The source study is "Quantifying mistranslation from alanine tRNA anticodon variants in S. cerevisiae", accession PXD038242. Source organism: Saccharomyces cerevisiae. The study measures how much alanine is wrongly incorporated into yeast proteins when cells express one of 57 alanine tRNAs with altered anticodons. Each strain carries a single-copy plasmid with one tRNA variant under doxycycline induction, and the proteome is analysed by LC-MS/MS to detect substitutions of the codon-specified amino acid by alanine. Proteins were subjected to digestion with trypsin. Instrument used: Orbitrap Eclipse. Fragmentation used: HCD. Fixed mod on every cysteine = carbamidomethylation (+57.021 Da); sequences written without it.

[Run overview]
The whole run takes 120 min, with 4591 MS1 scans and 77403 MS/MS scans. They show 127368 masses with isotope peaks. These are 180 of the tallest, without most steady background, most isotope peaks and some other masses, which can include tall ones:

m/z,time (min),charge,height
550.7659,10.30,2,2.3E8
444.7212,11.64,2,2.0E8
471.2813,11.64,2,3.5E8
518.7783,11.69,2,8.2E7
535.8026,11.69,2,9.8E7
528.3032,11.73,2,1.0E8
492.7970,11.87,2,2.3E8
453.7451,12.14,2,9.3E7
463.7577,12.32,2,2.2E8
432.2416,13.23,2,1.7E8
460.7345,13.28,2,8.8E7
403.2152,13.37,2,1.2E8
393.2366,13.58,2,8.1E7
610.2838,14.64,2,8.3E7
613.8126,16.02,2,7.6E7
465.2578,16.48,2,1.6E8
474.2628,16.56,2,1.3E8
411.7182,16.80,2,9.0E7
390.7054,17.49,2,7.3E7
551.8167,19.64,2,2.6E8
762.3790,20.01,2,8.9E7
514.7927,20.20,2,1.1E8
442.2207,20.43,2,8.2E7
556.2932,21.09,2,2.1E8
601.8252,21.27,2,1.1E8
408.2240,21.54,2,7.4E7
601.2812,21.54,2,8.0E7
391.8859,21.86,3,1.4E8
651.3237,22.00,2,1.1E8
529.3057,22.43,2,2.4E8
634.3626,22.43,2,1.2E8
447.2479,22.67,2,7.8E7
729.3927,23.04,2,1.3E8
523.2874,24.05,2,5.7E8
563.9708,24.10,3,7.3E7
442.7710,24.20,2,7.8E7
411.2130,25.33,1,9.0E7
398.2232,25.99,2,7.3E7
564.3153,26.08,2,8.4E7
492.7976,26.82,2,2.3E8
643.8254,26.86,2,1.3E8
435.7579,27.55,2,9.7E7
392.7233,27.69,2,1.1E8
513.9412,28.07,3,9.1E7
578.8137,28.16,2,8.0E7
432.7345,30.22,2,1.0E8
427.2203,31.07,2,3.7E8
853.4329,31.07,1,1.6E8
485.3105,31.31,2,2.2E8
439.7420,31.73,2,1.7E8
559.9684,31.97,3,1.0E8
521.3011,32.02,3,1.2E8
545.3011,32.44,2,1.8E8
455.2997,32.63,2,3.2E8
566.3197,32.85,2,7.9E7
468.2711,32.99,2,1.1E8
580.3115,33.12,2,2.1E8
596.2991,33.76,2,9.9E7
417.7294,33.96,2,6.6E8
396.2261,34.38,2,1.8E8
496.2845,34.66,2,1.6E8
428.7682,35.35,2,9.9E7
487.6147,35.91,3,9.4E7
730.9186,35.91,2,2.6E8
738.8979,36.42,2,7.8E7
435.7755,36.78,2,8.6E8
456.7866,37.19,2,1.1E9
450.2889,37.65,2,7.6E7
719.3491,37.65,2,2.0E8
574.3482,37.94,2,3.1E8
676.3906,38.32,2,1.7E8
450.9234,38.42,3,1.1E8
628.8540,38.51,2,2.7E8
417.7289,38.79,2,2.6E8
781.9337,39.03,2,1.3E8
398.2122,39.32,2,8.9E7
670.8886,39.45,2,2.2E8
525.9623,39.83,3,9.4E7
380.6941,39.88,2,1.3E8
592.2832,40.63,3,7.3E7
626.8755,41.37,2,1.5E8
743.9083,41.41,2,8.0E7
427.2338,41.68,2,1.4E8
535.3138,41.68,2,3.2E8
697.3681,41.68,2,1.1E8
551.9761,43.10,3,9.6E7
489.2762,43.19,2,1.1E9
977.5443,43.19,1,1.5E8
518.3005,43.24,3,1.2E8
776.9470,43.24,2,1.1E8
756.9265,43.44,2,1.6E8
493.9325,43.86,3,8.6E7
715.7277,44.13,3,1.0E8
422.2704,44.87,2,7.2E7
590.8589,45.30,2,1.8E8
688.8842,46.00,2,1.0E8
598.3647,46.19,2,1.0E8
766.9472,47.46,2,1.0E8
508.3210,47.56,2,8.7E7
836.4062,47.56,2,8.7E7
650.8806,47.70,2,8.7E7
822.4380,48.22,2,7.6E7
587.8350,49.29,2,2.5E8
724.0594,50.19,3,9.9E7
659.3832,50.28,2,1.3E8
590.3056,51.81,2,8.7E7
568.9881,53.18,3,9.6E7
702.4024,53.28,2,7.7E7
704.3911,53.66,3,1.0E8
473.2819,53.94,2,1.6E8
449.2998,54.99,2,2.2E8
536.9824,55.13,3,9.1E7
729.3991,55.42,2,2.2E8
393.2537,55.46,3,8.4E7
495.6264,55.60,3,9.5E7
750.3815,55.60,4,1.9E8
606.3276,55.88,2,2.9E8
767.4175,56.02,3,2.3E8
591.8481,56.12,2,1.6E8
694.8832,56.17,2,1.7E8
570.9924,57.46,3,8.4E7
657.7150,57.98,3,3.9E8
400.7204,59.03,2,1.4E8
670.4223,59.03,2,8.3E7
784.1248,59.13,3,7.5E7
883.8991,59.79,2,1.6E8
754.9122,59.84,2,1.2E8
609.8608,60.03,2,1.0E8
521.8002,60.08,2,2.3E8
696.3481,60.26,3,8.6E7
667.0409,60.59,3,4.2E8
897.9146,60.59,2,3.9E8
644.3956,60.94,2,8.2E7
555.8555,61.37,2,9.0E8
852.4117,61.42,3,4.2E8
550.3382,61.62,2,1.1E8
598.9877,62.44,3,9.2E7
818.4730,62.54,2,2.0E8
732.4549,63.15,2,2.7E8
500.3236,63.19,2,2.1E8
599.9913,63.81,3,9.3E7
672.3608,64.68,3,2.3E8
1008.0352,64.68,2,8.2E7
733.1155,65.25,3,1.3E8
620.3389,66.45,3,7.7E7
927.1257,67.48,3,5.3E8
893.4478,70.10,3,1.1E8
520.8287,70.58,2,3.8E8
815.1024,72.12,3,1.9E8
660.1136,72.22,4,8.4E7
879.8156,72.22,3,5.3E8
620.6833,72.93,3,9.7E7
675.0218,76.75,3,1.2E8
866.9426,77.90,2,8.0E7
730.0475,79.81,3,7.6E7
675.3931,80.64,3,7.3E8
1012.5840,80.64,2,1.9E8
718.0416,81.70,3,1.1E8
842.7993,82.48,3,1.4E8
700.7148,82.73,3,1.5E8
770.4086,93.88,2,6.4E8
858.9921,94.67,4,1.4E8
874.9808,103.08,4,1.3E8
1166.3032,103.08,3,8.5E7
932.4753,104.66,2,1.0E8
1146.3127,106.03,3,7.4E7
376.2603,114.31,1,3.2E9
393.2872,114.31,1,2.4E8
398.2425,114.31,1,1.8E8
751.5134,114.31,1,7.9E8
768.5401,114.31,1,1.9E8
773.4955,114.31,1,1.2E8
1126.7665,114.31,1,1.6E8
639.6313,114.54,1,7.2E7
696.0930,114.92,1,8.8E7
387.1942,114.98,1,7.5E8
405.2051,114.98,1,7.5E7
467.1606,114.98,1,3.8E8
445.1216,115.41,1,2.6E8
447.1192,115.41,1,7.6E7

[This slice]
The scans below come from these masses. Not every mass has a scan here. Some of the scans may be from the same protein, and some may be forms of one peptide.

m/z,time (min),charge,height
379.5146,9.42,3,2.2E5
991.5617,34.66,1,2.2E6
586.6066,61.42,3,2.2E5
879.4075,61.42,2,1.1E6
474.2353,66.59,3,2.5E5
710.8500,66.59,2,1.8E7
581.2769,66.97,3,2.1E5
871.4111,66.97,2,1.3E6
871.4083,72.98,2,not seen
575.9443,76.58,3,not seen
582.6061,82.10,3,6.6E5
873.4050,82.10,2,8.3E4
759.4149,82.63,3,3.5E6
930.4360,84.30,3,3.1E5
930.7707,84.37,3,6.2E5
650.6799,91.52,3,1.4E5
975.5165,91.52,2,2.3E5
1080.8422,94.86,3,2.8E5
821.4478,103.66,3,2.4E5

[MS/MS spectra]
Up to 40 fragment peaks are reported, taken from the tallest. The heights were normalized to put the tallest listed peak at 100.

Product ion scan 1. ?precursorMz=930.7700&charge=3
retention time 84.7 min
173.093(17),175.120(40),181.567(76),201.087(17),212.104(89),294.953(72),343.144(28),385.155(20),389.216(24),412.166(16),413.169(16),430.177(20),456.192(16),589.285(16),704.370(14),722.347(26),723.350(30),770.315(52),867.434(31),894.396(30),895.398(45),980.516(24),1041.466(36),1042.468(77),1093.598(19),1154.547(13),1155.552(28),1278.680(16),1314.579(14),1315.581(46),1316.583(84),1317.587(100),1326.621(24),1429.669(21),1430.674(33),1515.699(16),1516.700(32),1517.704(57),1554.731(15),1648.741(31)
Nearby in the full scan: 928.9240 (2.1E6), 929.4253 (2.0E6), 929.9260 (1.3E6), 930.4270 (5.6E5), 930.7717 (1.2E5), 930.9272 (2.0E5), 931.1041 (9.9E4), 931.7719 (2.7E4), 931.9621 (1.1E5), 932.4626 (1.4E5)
Peptide call: AEASFWTAEEIDLSK(ac)DIHDWNNR as its M+1 isotope (0.60); alternatively other (0.40)
From: Ribonucleoside-diphosphate reductase small chain 1 (RNR2, P09938), if the peptide is right
Annotated peaks: 175.120 [y1+] | 589.285 [y4+] | 1326.621 [y10+] | 1554.731 [y12+] | 201.087 [b2+] | 173.093 [a2+]

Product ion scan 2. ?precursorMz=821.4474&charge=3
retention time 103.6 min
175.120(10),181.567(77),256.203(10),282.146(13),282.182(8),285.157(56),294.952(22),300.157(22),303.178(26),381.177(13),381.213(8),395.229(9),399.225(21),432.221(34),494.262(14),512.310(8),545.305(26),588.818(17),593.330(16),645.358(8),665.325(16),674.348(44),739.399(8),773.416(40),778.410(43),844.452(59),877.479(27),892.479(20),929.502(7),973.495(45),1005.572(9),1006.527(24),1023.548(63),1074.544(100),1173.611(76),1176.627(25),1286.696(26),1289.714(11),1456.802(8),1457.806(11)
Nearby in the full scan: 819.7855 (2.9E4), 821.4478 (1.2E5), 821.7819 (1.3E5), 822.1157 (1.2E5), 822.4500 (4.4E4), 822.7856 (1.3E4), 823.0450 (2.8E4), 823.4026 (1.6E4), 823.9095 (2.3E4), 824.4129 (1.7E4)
Peptide call: NK(ac)PDPAIVEK(ac)IVTEAVEIEQR (0.65); alternatively other (0.35)
From: Ribonucleoside-diphosphate reductase small chain 1 (RNR2, P09938), if the peptide is right
Annotated peaks: 175.120 [y1+] | 303.178 [y2+] | 432.221 [y3+] | 545.305 [y4+] | 674.348 [y5+] | 773.416 [y6+] | 844.452 [y7+] | 973.495 [y8+] | 1074.544 [y9+] | 1173.611 [y10+] | 1286.696 [y11+] | 1456.802 [y12+] | 285.157 [b2+] | 665.325 [b6+] | 778.410 [b7+] | 877.479 [b8+] | 1006.527 [b9+] | 1176.627 [b10+] | 588.818 [b10++] | 1289.714 [b11+] | 645.358 [b11++] | 282.146 [internal EK(ac)-H2O] | 282.182 [internal PAI] | 300.157 [internal EK(ac)] | 381.177 [internal PDPA] | 381.213 [internal VEK(ac)-H2O] | 399.225 [internal VEK(ac)] | 494.262 [internal PDPAI] | 512.310 [internal IVEK(ac)] | 593.330 [internal PDPAIV] | 1457.806 [y12+ M+1]

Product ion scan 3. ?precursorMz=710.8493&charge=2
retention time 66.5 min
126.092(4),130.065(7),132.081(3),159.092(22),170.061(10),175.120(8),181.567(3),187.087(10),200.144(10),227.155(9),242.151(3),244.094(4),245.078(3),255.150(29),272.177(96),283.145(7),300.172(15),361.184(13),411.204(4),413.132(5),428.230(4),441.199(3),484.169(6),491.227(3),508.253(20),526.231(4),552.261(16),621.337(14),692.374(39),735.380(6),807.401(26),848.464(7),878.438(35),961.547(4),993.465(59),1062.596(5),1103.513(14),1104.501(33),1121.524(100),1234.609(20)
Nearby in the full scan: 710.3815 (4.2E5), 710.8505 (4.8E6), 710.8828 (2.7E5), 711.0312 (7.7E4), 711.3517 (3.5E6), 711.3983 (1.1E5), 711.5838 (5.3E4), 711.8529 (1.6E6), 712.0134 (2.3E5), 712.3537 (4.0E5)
Peptide call: WIQDADALFGER (0.99)
From: Ribonucleoside-diphosphate reductase small chain 1 (RNR2, P09938)
Annotated peaks: 175.120 [y1+] | 361.184 [y3+] | 508.253 [y4+] | 621.337 [y5+] | 692.374 [y6+] | 807.401 [y7+] | 878.438 [y8+] | 993.465 [y9+] | 1121.524 [y10+] | 1234.609 [y11+] | 300.172 [b2+] | 428.230 [b3+] | 491.227 [y4-NH3+] | 1103.513 [y10-H2O+] | 1104.501 [y10-NH3+] | 552.261 [y10-H2O++] | 411.204 [b3-NH3+] | 526.231 [b4-NH3+] | 272.177 [a2+] | 242.151 [internal IQ] | 244.094 [internal QD] | 159.092 [imm. W]

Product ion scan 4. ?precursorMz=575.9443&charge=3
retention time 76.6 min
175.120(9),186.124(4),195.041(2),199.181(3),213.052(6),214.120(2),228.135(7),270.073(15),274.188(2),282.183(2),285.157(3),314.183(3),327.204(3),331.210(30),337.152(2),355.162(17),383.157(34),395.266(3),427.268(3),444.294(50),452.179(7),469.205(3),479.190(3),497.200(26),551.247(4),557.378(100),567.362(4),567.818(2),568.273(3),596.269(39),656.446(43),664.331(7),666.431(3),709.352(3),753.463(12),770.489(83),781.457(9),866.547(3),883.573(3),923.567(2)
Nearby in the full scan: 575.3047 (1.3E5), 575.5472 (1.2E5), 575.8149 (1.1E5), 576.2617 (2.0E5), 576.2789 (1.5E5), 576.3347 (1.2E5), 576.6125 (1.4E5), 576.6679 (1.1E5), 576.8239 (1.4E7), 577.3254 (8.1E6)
Peptide call: GMMPGLTFSNELICR (0.60); alternatively other (0.40)
From: Ribonucleoside-diphosphate reductase small chain 1 (RNR2, P09938), if the peptide is right
Annotated peaks: 175.120 [y1+]

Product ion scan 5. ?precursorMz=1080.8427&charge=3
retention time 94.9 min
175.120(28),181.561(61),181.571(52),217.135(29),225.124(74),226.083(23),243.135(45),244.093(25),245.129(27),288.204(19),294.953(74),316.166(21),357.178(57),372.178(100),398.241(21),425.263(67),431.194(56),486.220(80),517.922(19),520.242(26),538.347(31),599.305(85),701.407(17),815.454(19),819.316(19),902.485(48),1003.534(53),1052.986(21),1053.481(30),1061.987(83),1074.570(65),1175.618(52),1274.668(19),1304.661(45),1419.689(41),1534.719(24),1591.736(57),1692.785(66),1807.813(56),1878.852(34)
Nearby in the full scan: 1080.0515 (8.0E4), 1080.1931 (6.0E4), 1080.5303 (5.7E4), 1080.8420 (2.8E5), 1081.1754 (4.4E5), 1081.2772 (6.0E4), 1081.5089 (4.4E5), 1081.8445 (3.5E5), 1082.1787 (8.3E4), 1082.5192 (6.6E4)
Peptide call: (ac)-SIENLK(ac)SFDPFADTGDDETATSNYIHIR (0.99)
From: Eukaryotic translation initiation factor eIF-1 (SUI1, P32911)
Annotated peaks: 175.120 [y1+] | 288.204 [y2+] | 425.263 [y3+] | 538.347 [y4+] | 701.407 [y5+] | 815.454 [y6+] | 902.485 [y7+] | 1003.534 [y8+] | 1074.570 [y9+] | 1175.618 [y10+] | 1304.661 [y11+] | 1419.689 [y12+] | 1534.719 [y13+] | 1591.736 [y14+] | 1692.785 [y15+] | 1807.813 [y16+] | 1878.852 [y17+] | 1061.987 [y19++] | 243.135 [b2+] | 372.178 [b3+] | 486.220 [b4+] | 599.305 [b5+] | 1052.986 [y19-H2O++] | 1053.481 [y19-NH3++] | 225.124 [b2-H2O+] | 217.135 [internal PF-CO] | 226.083 [internal EN-H2O] | 244.093 [internal EN] | 245.129 [internal PF] | 316.166 [internal PFA] | 357.178 [internal IEN] | 398.241 [internal NLK(ac)] | 431.194 [internal DPFA] | 520.242 [internal K(ac)SFD]

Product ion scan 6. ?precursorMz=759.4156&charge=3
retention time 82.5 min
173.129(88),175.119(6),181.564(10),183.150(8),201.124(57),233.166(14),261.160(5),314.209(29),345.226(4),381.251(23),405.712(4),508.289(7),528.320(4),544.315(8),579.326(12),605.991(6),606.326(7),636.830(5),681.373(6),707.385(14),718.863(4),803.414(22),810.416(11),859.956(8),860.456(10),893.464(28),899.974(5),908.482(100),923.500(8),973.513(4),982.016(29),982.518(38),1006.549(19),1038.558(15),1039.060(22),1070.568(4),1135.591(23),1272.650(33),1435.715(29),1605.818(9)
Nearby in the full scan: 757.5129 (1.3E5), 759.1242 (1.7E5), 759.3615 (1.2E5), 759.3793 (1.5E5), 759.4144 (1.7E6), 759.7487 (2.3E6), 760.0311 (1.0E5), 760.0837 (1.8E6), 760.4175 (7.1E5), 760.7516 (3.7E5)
Peptide call: TVLFPIK(ac)YHEIWQAYK(ac)R (0.90)
From: Ribonucleoside-diphosphate reductase small chain 1 (RNR2, P09938)
Annotated peaks: 175.119 [y1+] | 345.226 [y2+] | 508.289 [y3+] | 579.326 [y4+] | 707.385 [y5+] | 893.464 [y6+] | 1006.549 [y7+] | 1135.591 [y8+] | 1272.650 [y9+] | 636.830 [y9++] | 1435.715 [y10+] | 1605.818 [y11+] | 803.414 [y11++] | 859.956 [y12++] | 908.482 [y13++] | 982.016 [y14++] | 1038.558 [y15++] | 201.124 [b2+] | 314.209 [b3+] | 899.974 [y13-NH3++] | 173.129 [a2+] | 233.166 [internal LF-CO] | 261.160 [internal LF] | 381.251 [internal PIK(ac)] | 528.320 [internal FPIK(ac)] | 544.315 [internal PIK(ac)Y] | 681.373 [internal PIK(ac)YH] | 810.416 [internal PIK(ac)YHE] | 860.456 [y12++ M+1] | 982.518 [y14++ M+1] | 1039.060 [y15++ M+1]

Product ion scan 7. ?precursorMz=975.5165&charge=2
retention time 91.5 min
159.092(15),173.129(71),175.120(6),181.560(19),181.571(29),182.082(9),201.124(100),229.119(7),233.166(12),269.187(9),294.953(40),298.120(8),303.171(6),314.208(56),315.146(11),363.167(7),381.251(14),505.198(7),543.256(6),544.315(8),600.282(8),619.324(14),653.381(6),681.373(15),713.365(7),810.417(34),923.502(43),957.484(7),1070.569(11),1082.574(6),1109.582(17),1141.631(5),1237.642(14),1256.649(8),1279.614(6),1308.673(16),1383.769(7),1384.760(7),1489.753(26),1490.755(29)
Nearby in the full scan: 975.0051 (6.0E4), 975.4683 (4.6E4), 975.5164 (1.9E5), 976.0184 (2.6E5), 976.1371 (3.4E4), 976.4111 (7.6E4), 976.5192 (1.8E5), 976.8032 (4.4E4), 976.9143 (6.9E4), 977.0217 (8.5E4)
Against scan 6, the neutral mass is about 326.21 Da lighter. Recurring here: that scan's b2+ and b3+. Moved by the same mass: that scan's y3+ to 182.082 (y1+ here), y11+ to 1279.614 (y9+ here).
Peptide call: TVLFPIK(ac)YHEIWQAY (0.99)
From: Ribonucleoside-diphosphate reductase small chain 1 (RNR2, P09938)
Annotated peaks: 182.082 [y1+] | 1279.614 [y9+] | 1489.753 [y11+] | 201.124 [b2+] | 314.208 [b3+] | 1383.769 [b11+] | 363.167 [y3-H2O+] | 173.129 [a2+] | 315.146 [internal WQ] | 381.251 [internal PIK(ac)] | 543.256 [internal YHEI] | 544.315 [internal PIK(ac)Y] | 600.282 [internal K(ac)YHE] | 681.373 [internal PIK(ac)YH] | 810.417 [internal PIK(ac)YHE] | 159.092 [imm. W] | 1490.755 [y11+ M+1]

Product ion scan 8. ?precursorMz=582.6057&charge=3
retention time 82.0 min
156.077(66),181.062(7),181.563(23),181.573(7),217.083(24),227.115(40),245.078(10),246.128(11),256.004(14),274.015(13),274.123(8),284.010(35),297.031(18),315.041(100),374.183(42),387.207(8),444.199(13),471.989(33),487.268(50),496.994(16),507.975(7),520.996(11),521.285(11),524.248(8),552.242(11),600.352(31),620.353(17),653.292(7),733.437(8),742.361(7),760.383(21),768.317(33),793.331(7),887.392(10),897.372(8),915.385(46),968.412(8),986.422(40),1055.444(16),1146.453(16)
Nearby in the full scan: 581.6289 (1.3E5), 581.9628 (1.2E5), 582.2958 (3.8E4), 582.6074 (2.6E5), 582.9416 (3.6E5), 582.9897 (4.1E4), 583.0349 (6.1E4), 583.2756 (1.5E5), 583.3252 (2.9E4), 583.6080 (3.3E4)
Peptide call: DEGLHTDFACLLFAH (0.99)
From: Ribonucleoside-diphosphate reductase small chain 1 (RNR2, P09938)
Annotated peaks: 156.077 [y1+] | 227.115 [y2+] | 374.183 [y3+] | 487.268 [y4+] | 600.352 [y5+] | 760.383 [y6+] | 245.078 [b2+] | 552.242 [b5+] | 653.292 [b6+] | 768.317 [b7+] | 915.385 [b8+] | 986.422 [b9+] | 1146.453 [b10+] | 742.361 [y13-H2O++] | 897.372 [b8-H2O+] | 968.412 [b9-H2O+] | 217.083 [a2+] | 524.248 [a5+] | 887.392 [a8+] | 246.128 [internal CL-CO] | 274.123 [internal CL] | 387.207 [internal CLL]

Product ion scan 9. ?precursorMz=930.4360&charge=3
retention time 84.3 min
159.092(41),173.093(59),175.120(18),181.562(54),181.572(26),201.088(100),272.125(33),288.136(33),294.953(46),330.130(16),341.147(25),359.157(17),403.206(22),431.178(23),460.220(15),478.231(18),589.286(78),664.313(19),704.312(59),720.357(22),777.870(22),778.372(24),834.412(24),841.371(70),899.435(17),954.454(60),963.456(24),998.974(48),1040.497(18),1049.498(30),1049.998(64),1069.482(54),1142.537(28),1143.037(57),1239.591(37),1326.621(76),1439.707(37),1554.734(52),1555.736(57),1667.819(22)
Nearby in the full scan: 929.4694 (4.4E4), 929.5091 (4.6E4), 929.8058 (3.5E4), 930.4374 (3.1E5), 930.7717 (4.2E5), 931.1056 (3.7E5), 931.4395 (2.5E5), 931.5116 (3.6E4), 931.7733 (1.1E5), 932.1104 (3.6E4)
Peptide call: AEASFWTAEEIDLSK(ac)DIHDWNNR (0.99)
From: Ribonucleoside-diphosphate reductase small chain 1 (RNR2, P09938)
Annotated peaks: 175.120 [y1+] | 403.206 [y3+] | 589.286 [y4+] | 704.312 [y5+] | 841.371 [y6+] | 954.454 [y7+] | 1069.482 [y8+] | 1239.591 [y9+] | 1326.621 [y10+] | 1439.707 [y11+] | 720.357 [y11++] | 1554.734 [y12+] | 777.870 [y12++] | 1667.819 [y13+] | 834.412 [y13++] | 963.456 [y15++] | 998.974 [y16++] | 1049.498 [y17++] | 1142.537 [y18++] | 201.088 [b2+] | 272.125 [b3+] | 359.157 [b4+] | 1040.497 [y17-H2O++] | 341.147 [b4-H2O+] | 173.093 [a2+] | 288.136 [internal WT] | 330.130 [internal AEE] | 431.178 [internal TAEE] | 159.092 [imm. W] | 778.372 [y12++ M+1] | 1049.998 [y17++ M+1] | 1143.037 [y18++ M+1] | 1555.736 [y12+ M+1]

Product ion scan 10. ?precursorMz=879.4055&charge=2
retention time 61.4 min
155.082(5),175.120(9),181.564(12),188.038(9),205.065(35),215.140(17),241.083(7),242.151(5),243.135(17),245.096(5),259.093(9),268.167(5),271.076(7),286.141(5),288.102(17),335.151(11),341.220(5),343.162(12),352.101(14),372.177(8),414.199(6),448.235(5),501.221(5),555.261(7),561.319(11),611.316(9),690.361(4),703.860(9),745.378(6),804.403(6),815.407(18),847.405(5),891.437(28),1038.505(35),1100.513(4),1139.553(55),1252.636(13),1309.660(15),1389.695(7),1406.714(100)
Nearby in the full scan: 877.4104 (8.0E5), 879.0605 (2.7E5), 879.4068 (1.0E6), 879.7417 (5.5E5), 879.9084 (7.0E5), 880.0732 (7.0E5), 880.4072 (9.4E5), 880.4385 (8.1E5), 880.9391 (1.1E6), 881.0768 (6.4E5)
Peptide call: GM(ox)M(ox)PGLTFSNELICR (0.99)
From: Ribonucleoside-diphosphate reductase small chain 1 (RNR2, P09938)
Annotated peaks: 175.120 [y1+] | 335.151 [y2+] | 448.235 [y3+] | 561.319 [y4+] | 690.361 [y5+] | 804.403 [y6+] | 891.437 [y7+] | 1038.505 [y8+] | 1139.553 [y9+] | 1252.636 [y10+] | 1309.660 [y11+] | 1406.714 [y12+] | 703.860 [y12++] | 205.065 [b2+] | 352.101 [b3+] | 1389.695 [y12-NH3+] | 288.102 [b3-CH4SO+] | 555.261 [b6-CH4SO+] | 847.405 [precursor-CH4SO++] | 155.082 [internal PG] | 215.140 [internal LT] | 243.135 [internal EL] | 245.096 [internal M(ox)P] | 268.167 [internal PGL]

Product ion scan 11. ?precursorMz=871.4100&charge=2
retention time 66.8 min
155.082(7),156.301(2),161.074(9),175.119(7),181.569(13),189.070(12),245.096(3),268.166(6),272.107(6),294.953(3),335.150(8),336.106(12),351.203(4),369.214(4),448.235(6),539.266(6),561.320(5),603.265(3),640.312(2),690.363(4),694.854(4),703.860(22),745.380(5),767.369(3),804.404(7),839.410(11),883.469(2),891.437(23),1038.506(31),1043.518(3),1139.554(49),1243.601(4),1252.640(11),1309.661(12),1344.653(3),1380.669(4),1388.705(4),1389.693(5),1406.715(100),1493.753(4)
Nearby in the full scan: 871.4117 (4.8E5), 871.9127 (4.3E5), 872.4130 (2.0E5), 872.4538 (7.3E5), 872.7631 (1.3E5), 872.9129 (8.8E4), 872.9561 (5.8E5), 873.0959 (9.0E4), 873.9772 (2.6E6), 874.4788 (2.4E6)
Compared with scan 10, the neutral mass is about 15.99 Da lighter. Recurring here: scan 10's y6+, y7+, y8+, y9+, y10+, y11+, y12+ and y12++. Shifted by that mass: scan 10's b2+ to 189.070, b3+ to 336.106.
Peptide call: GMM(ox)PGLTFSNELICR (0.98)
From: Ribonucleoside-diphosphate reductase small chain 1 (RNR2, P09938)
Annotated peaks: 175.119 [y1+] | 335.150 [y2+] | 448.235 [y3+] | 561.320 [y4+] | 690.363 [y5+] | 804.404 [y6+] | 891.437 [y7+] | 1038.506 [y8+] | 1139.554 [y9+] | 1252.640 [y10+] | 1309.661 [y11+] | 1406.715 [y12+] | 703.860 [y12++] | 189.070 [b2+] | 336.106 [b3+] | 603.265 [b6+] | 1388.705 [y12-H2O+] | 1389.693 [y12-NH3+] | 694.854 [y12-H2O++] | 272.107 [b3-CH4SO+] | 539.266 [b6-CH4SO+] | 640.312 [b7-CH4SO+] | 161.074 [a2+] | 839.410 [precursor-CH4SO++] | 155.082 [internal PG] | 245.096 [internal M(ox)P] | 268.166 [internal PGL] | 369.214 [internal PGLT]

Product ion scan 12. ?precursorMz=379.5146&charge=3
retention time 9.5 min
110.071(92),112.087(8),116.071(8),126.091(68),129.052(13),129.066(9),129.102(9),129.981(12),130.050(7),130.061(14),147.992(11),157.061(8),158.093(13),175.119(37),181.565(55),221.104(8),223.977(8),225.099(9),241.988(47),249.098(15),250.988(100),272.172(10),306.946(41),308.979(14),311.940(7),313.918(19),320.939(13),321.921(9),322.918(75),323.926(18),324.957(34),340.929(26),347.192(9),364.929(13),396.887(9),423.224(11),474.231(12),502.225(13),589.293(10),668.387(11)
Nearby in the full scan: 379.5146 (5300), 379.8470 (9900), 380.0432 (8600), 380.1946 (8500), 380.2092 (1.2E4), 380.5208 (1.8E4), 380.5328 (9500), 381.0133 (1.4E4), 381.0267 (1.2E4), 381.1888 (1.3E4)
Peptide call: no reliable match

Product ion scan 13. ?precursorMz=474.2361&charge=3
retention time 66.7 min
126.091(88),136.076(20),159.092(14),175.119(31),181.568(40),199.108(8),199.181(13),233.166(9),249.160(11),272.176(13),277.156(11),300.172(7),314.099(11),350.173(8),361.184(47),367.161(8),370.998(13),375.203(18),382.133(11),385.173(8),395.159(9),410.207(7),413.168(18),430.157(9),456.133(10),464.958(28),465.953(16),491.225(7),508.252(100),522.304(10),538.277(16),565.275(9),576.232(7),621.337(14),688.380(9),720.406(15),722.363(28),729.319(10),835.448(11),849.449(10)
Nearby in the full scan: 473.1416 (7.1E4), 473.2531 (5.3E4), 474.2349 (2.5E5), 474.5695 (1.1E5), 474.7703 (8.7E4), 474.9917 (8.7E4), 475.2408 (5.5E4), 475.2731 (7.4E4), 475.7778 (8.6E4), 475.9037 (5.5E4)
The same neutral mass as scan 3, in a different charge state and at about the same time. The peaks in common include scan 3's b2+, y1+, y3+, y4+ and y5+.
Peptide call: WIQDADALFGER (0.99)
From: Ribonucleoside-diphosphate reductase small chain 1 (RNR2, P09938)
Annotated peaks: 175.119 [y1+] | 361.184 [y3+] | 508.252 [y4+] | 621.337 [y5+] | 300.172 [b2+] | 729.319 [b6+] | 491.225 [y4-NH3+] | 272.176 [a2+] | 430.157 [internal QDAD] | 159.092 [imm. W]

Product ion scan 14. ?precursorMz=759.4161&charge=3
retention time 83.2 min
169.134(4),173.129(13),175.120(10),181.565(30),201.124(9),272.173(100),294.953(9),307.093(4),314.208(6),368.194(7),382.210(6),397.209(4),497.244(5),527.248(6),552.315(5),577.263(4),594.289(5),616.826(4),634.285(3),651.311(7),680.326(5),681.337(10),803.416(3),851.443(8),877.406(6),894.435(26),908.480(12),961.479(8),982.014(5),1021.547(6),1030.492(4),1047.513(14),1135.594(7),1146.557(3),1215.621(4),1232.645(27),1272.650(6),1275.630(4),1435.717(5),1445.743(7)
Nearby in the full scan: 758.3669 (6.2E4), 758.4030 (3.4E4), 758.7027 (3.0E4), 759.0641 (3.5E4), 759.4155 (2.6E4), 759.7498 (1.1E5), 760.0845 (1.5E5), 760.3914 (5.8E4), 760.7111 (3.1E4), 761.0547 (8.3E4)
The same precursor as scan 6. Shared peaks include that scan's b3+, y1+, y8+, y9+, y10+, y11++, y13++ and y14++.
Peptide call: TVLFPIK(ac)YHEIWQAYK(ac)R (0.90)
From: Ribonucleoside-diphosphate reductase small chain 1 (RNR2, P09938)
Annotated peaks: 175.120 [y1+] | 1135.594 [y8+] | 1272.650 [y9+] | 1435.717 [y10+] | 803.416 [y11++] | 908.480 [y13++] | 982.014 [y14++] | 201.124 [b2+] | 314.208 [b3+] | 851.443 [y12-NH3++] | 173.129 [a2+]

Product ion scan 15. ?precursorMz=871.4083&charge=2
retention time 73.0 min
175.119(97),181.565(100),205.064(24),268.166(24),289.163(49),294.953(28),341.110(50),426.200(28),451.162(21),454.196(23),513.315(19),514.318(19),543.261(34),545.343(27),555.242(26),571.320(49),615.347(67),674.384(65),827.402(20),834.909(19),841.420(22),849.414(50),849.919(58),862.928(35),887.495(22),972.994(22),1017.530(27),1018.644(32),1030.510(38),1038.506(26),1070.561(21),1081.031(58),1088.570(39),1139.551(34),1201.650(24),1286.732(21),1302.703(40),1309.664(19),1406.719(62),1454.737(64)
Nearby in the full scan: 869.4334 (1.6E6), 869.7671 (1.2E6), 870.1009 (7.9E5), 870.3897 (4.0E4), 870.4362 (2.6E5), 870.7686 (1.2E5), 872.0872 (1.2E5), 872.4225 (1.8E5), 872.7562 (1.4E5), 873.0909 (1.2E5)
The same precursor as scan 11, but 6 min later. A modification may sit on another residue here, which would move the fragments between the two sites. The peaks in common include scan 11's y1+, y8+, y9+, y11+ and y12+.
Peptide call: GM(ox)MPGLTFSNELICR (0.80); alternatively GMM(ox)PGLTFSNELICR (0.10)
From: Ribonucleoside-diphosphate reductase small chain 1 (RNR2, P09938)
Annotated peaks (first sequence): 175.119 [y1+] | 1038.506 [y8+] | 1139.551 [y9+] | 1309.664 [y11+] | 1406.719 [y12+] | 205.064 [b2+]

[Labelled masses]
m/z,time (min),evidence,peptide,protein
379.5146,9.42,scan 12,no label,-
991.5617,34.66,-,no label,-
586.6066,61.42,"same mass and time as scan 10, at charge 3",GM(ox)M(ox)PGLTFSNELICR,RNR2
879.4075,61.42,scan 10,GM(ox)M(ox)PGLTFSNELICR,RNR2
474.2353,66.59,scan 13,WIQDADALFGER,RNR2
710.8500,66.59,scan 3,WIQDADALFGER,RNR2
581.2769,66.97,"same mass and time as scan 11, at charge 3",GMM(ox)PGLTFSNELICR,RNR2
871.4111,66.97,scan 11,GMM(ox)PGLTFSNELICR,RNR2
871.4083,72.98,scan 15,GM(ox)MPGLTFSNELICR (site uncertain),RNR2
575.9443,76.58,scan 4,GMMPGLTFSNELICR (uncertain),"RNR2, if the peptide is right"
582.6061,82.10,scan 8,DEGLHTDFACLLFAH,RNR2
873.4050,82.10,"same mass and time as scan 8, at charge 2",DEGLHTDFACLLFAH,RNR2
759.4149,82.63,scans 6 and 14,TVLFPIK(ac)YHEIWQAYK(ac)R,RNR2
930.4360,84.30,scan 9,AEASFWTAEEIDLSK(ac)DIHDWNNR,RNR2
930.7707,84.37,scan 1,AEASFWTAEEIDLSK(ac)DIHDWNNR as its M+1 isotope (uncertain),"RNR2, if the peptide is right"
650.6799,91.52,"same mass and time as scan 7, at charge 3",TVLFPIK(ac)YHEIWQAY,RNR2
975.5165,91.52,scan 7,TVLFPIK(ac)YHEIWQAY,RNR2
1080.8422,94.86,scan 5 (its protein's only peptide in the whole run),(ac)-SIENLK(ac)SFDPFADTGDDETATSNYIHIR,SUI1 (rests on one peptide)
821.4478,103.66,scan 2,NK(ac)PDPAIVEK(ac)IVTEAVEIEQR (uncertain),"RNR2, if the peptide is right"

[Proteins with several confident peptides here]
- Scans 3, 6, 7, 8, 9, 10, 11, 13, 14 and 15: 6 peptides of Ribonucleoside-diphosphate reductase small chain 1 (RNR2, P09938). These scans cover residues 86-125, 220-231 and 257-286 of its 399 residues. Scans 1, 2 and 4 may belong here too.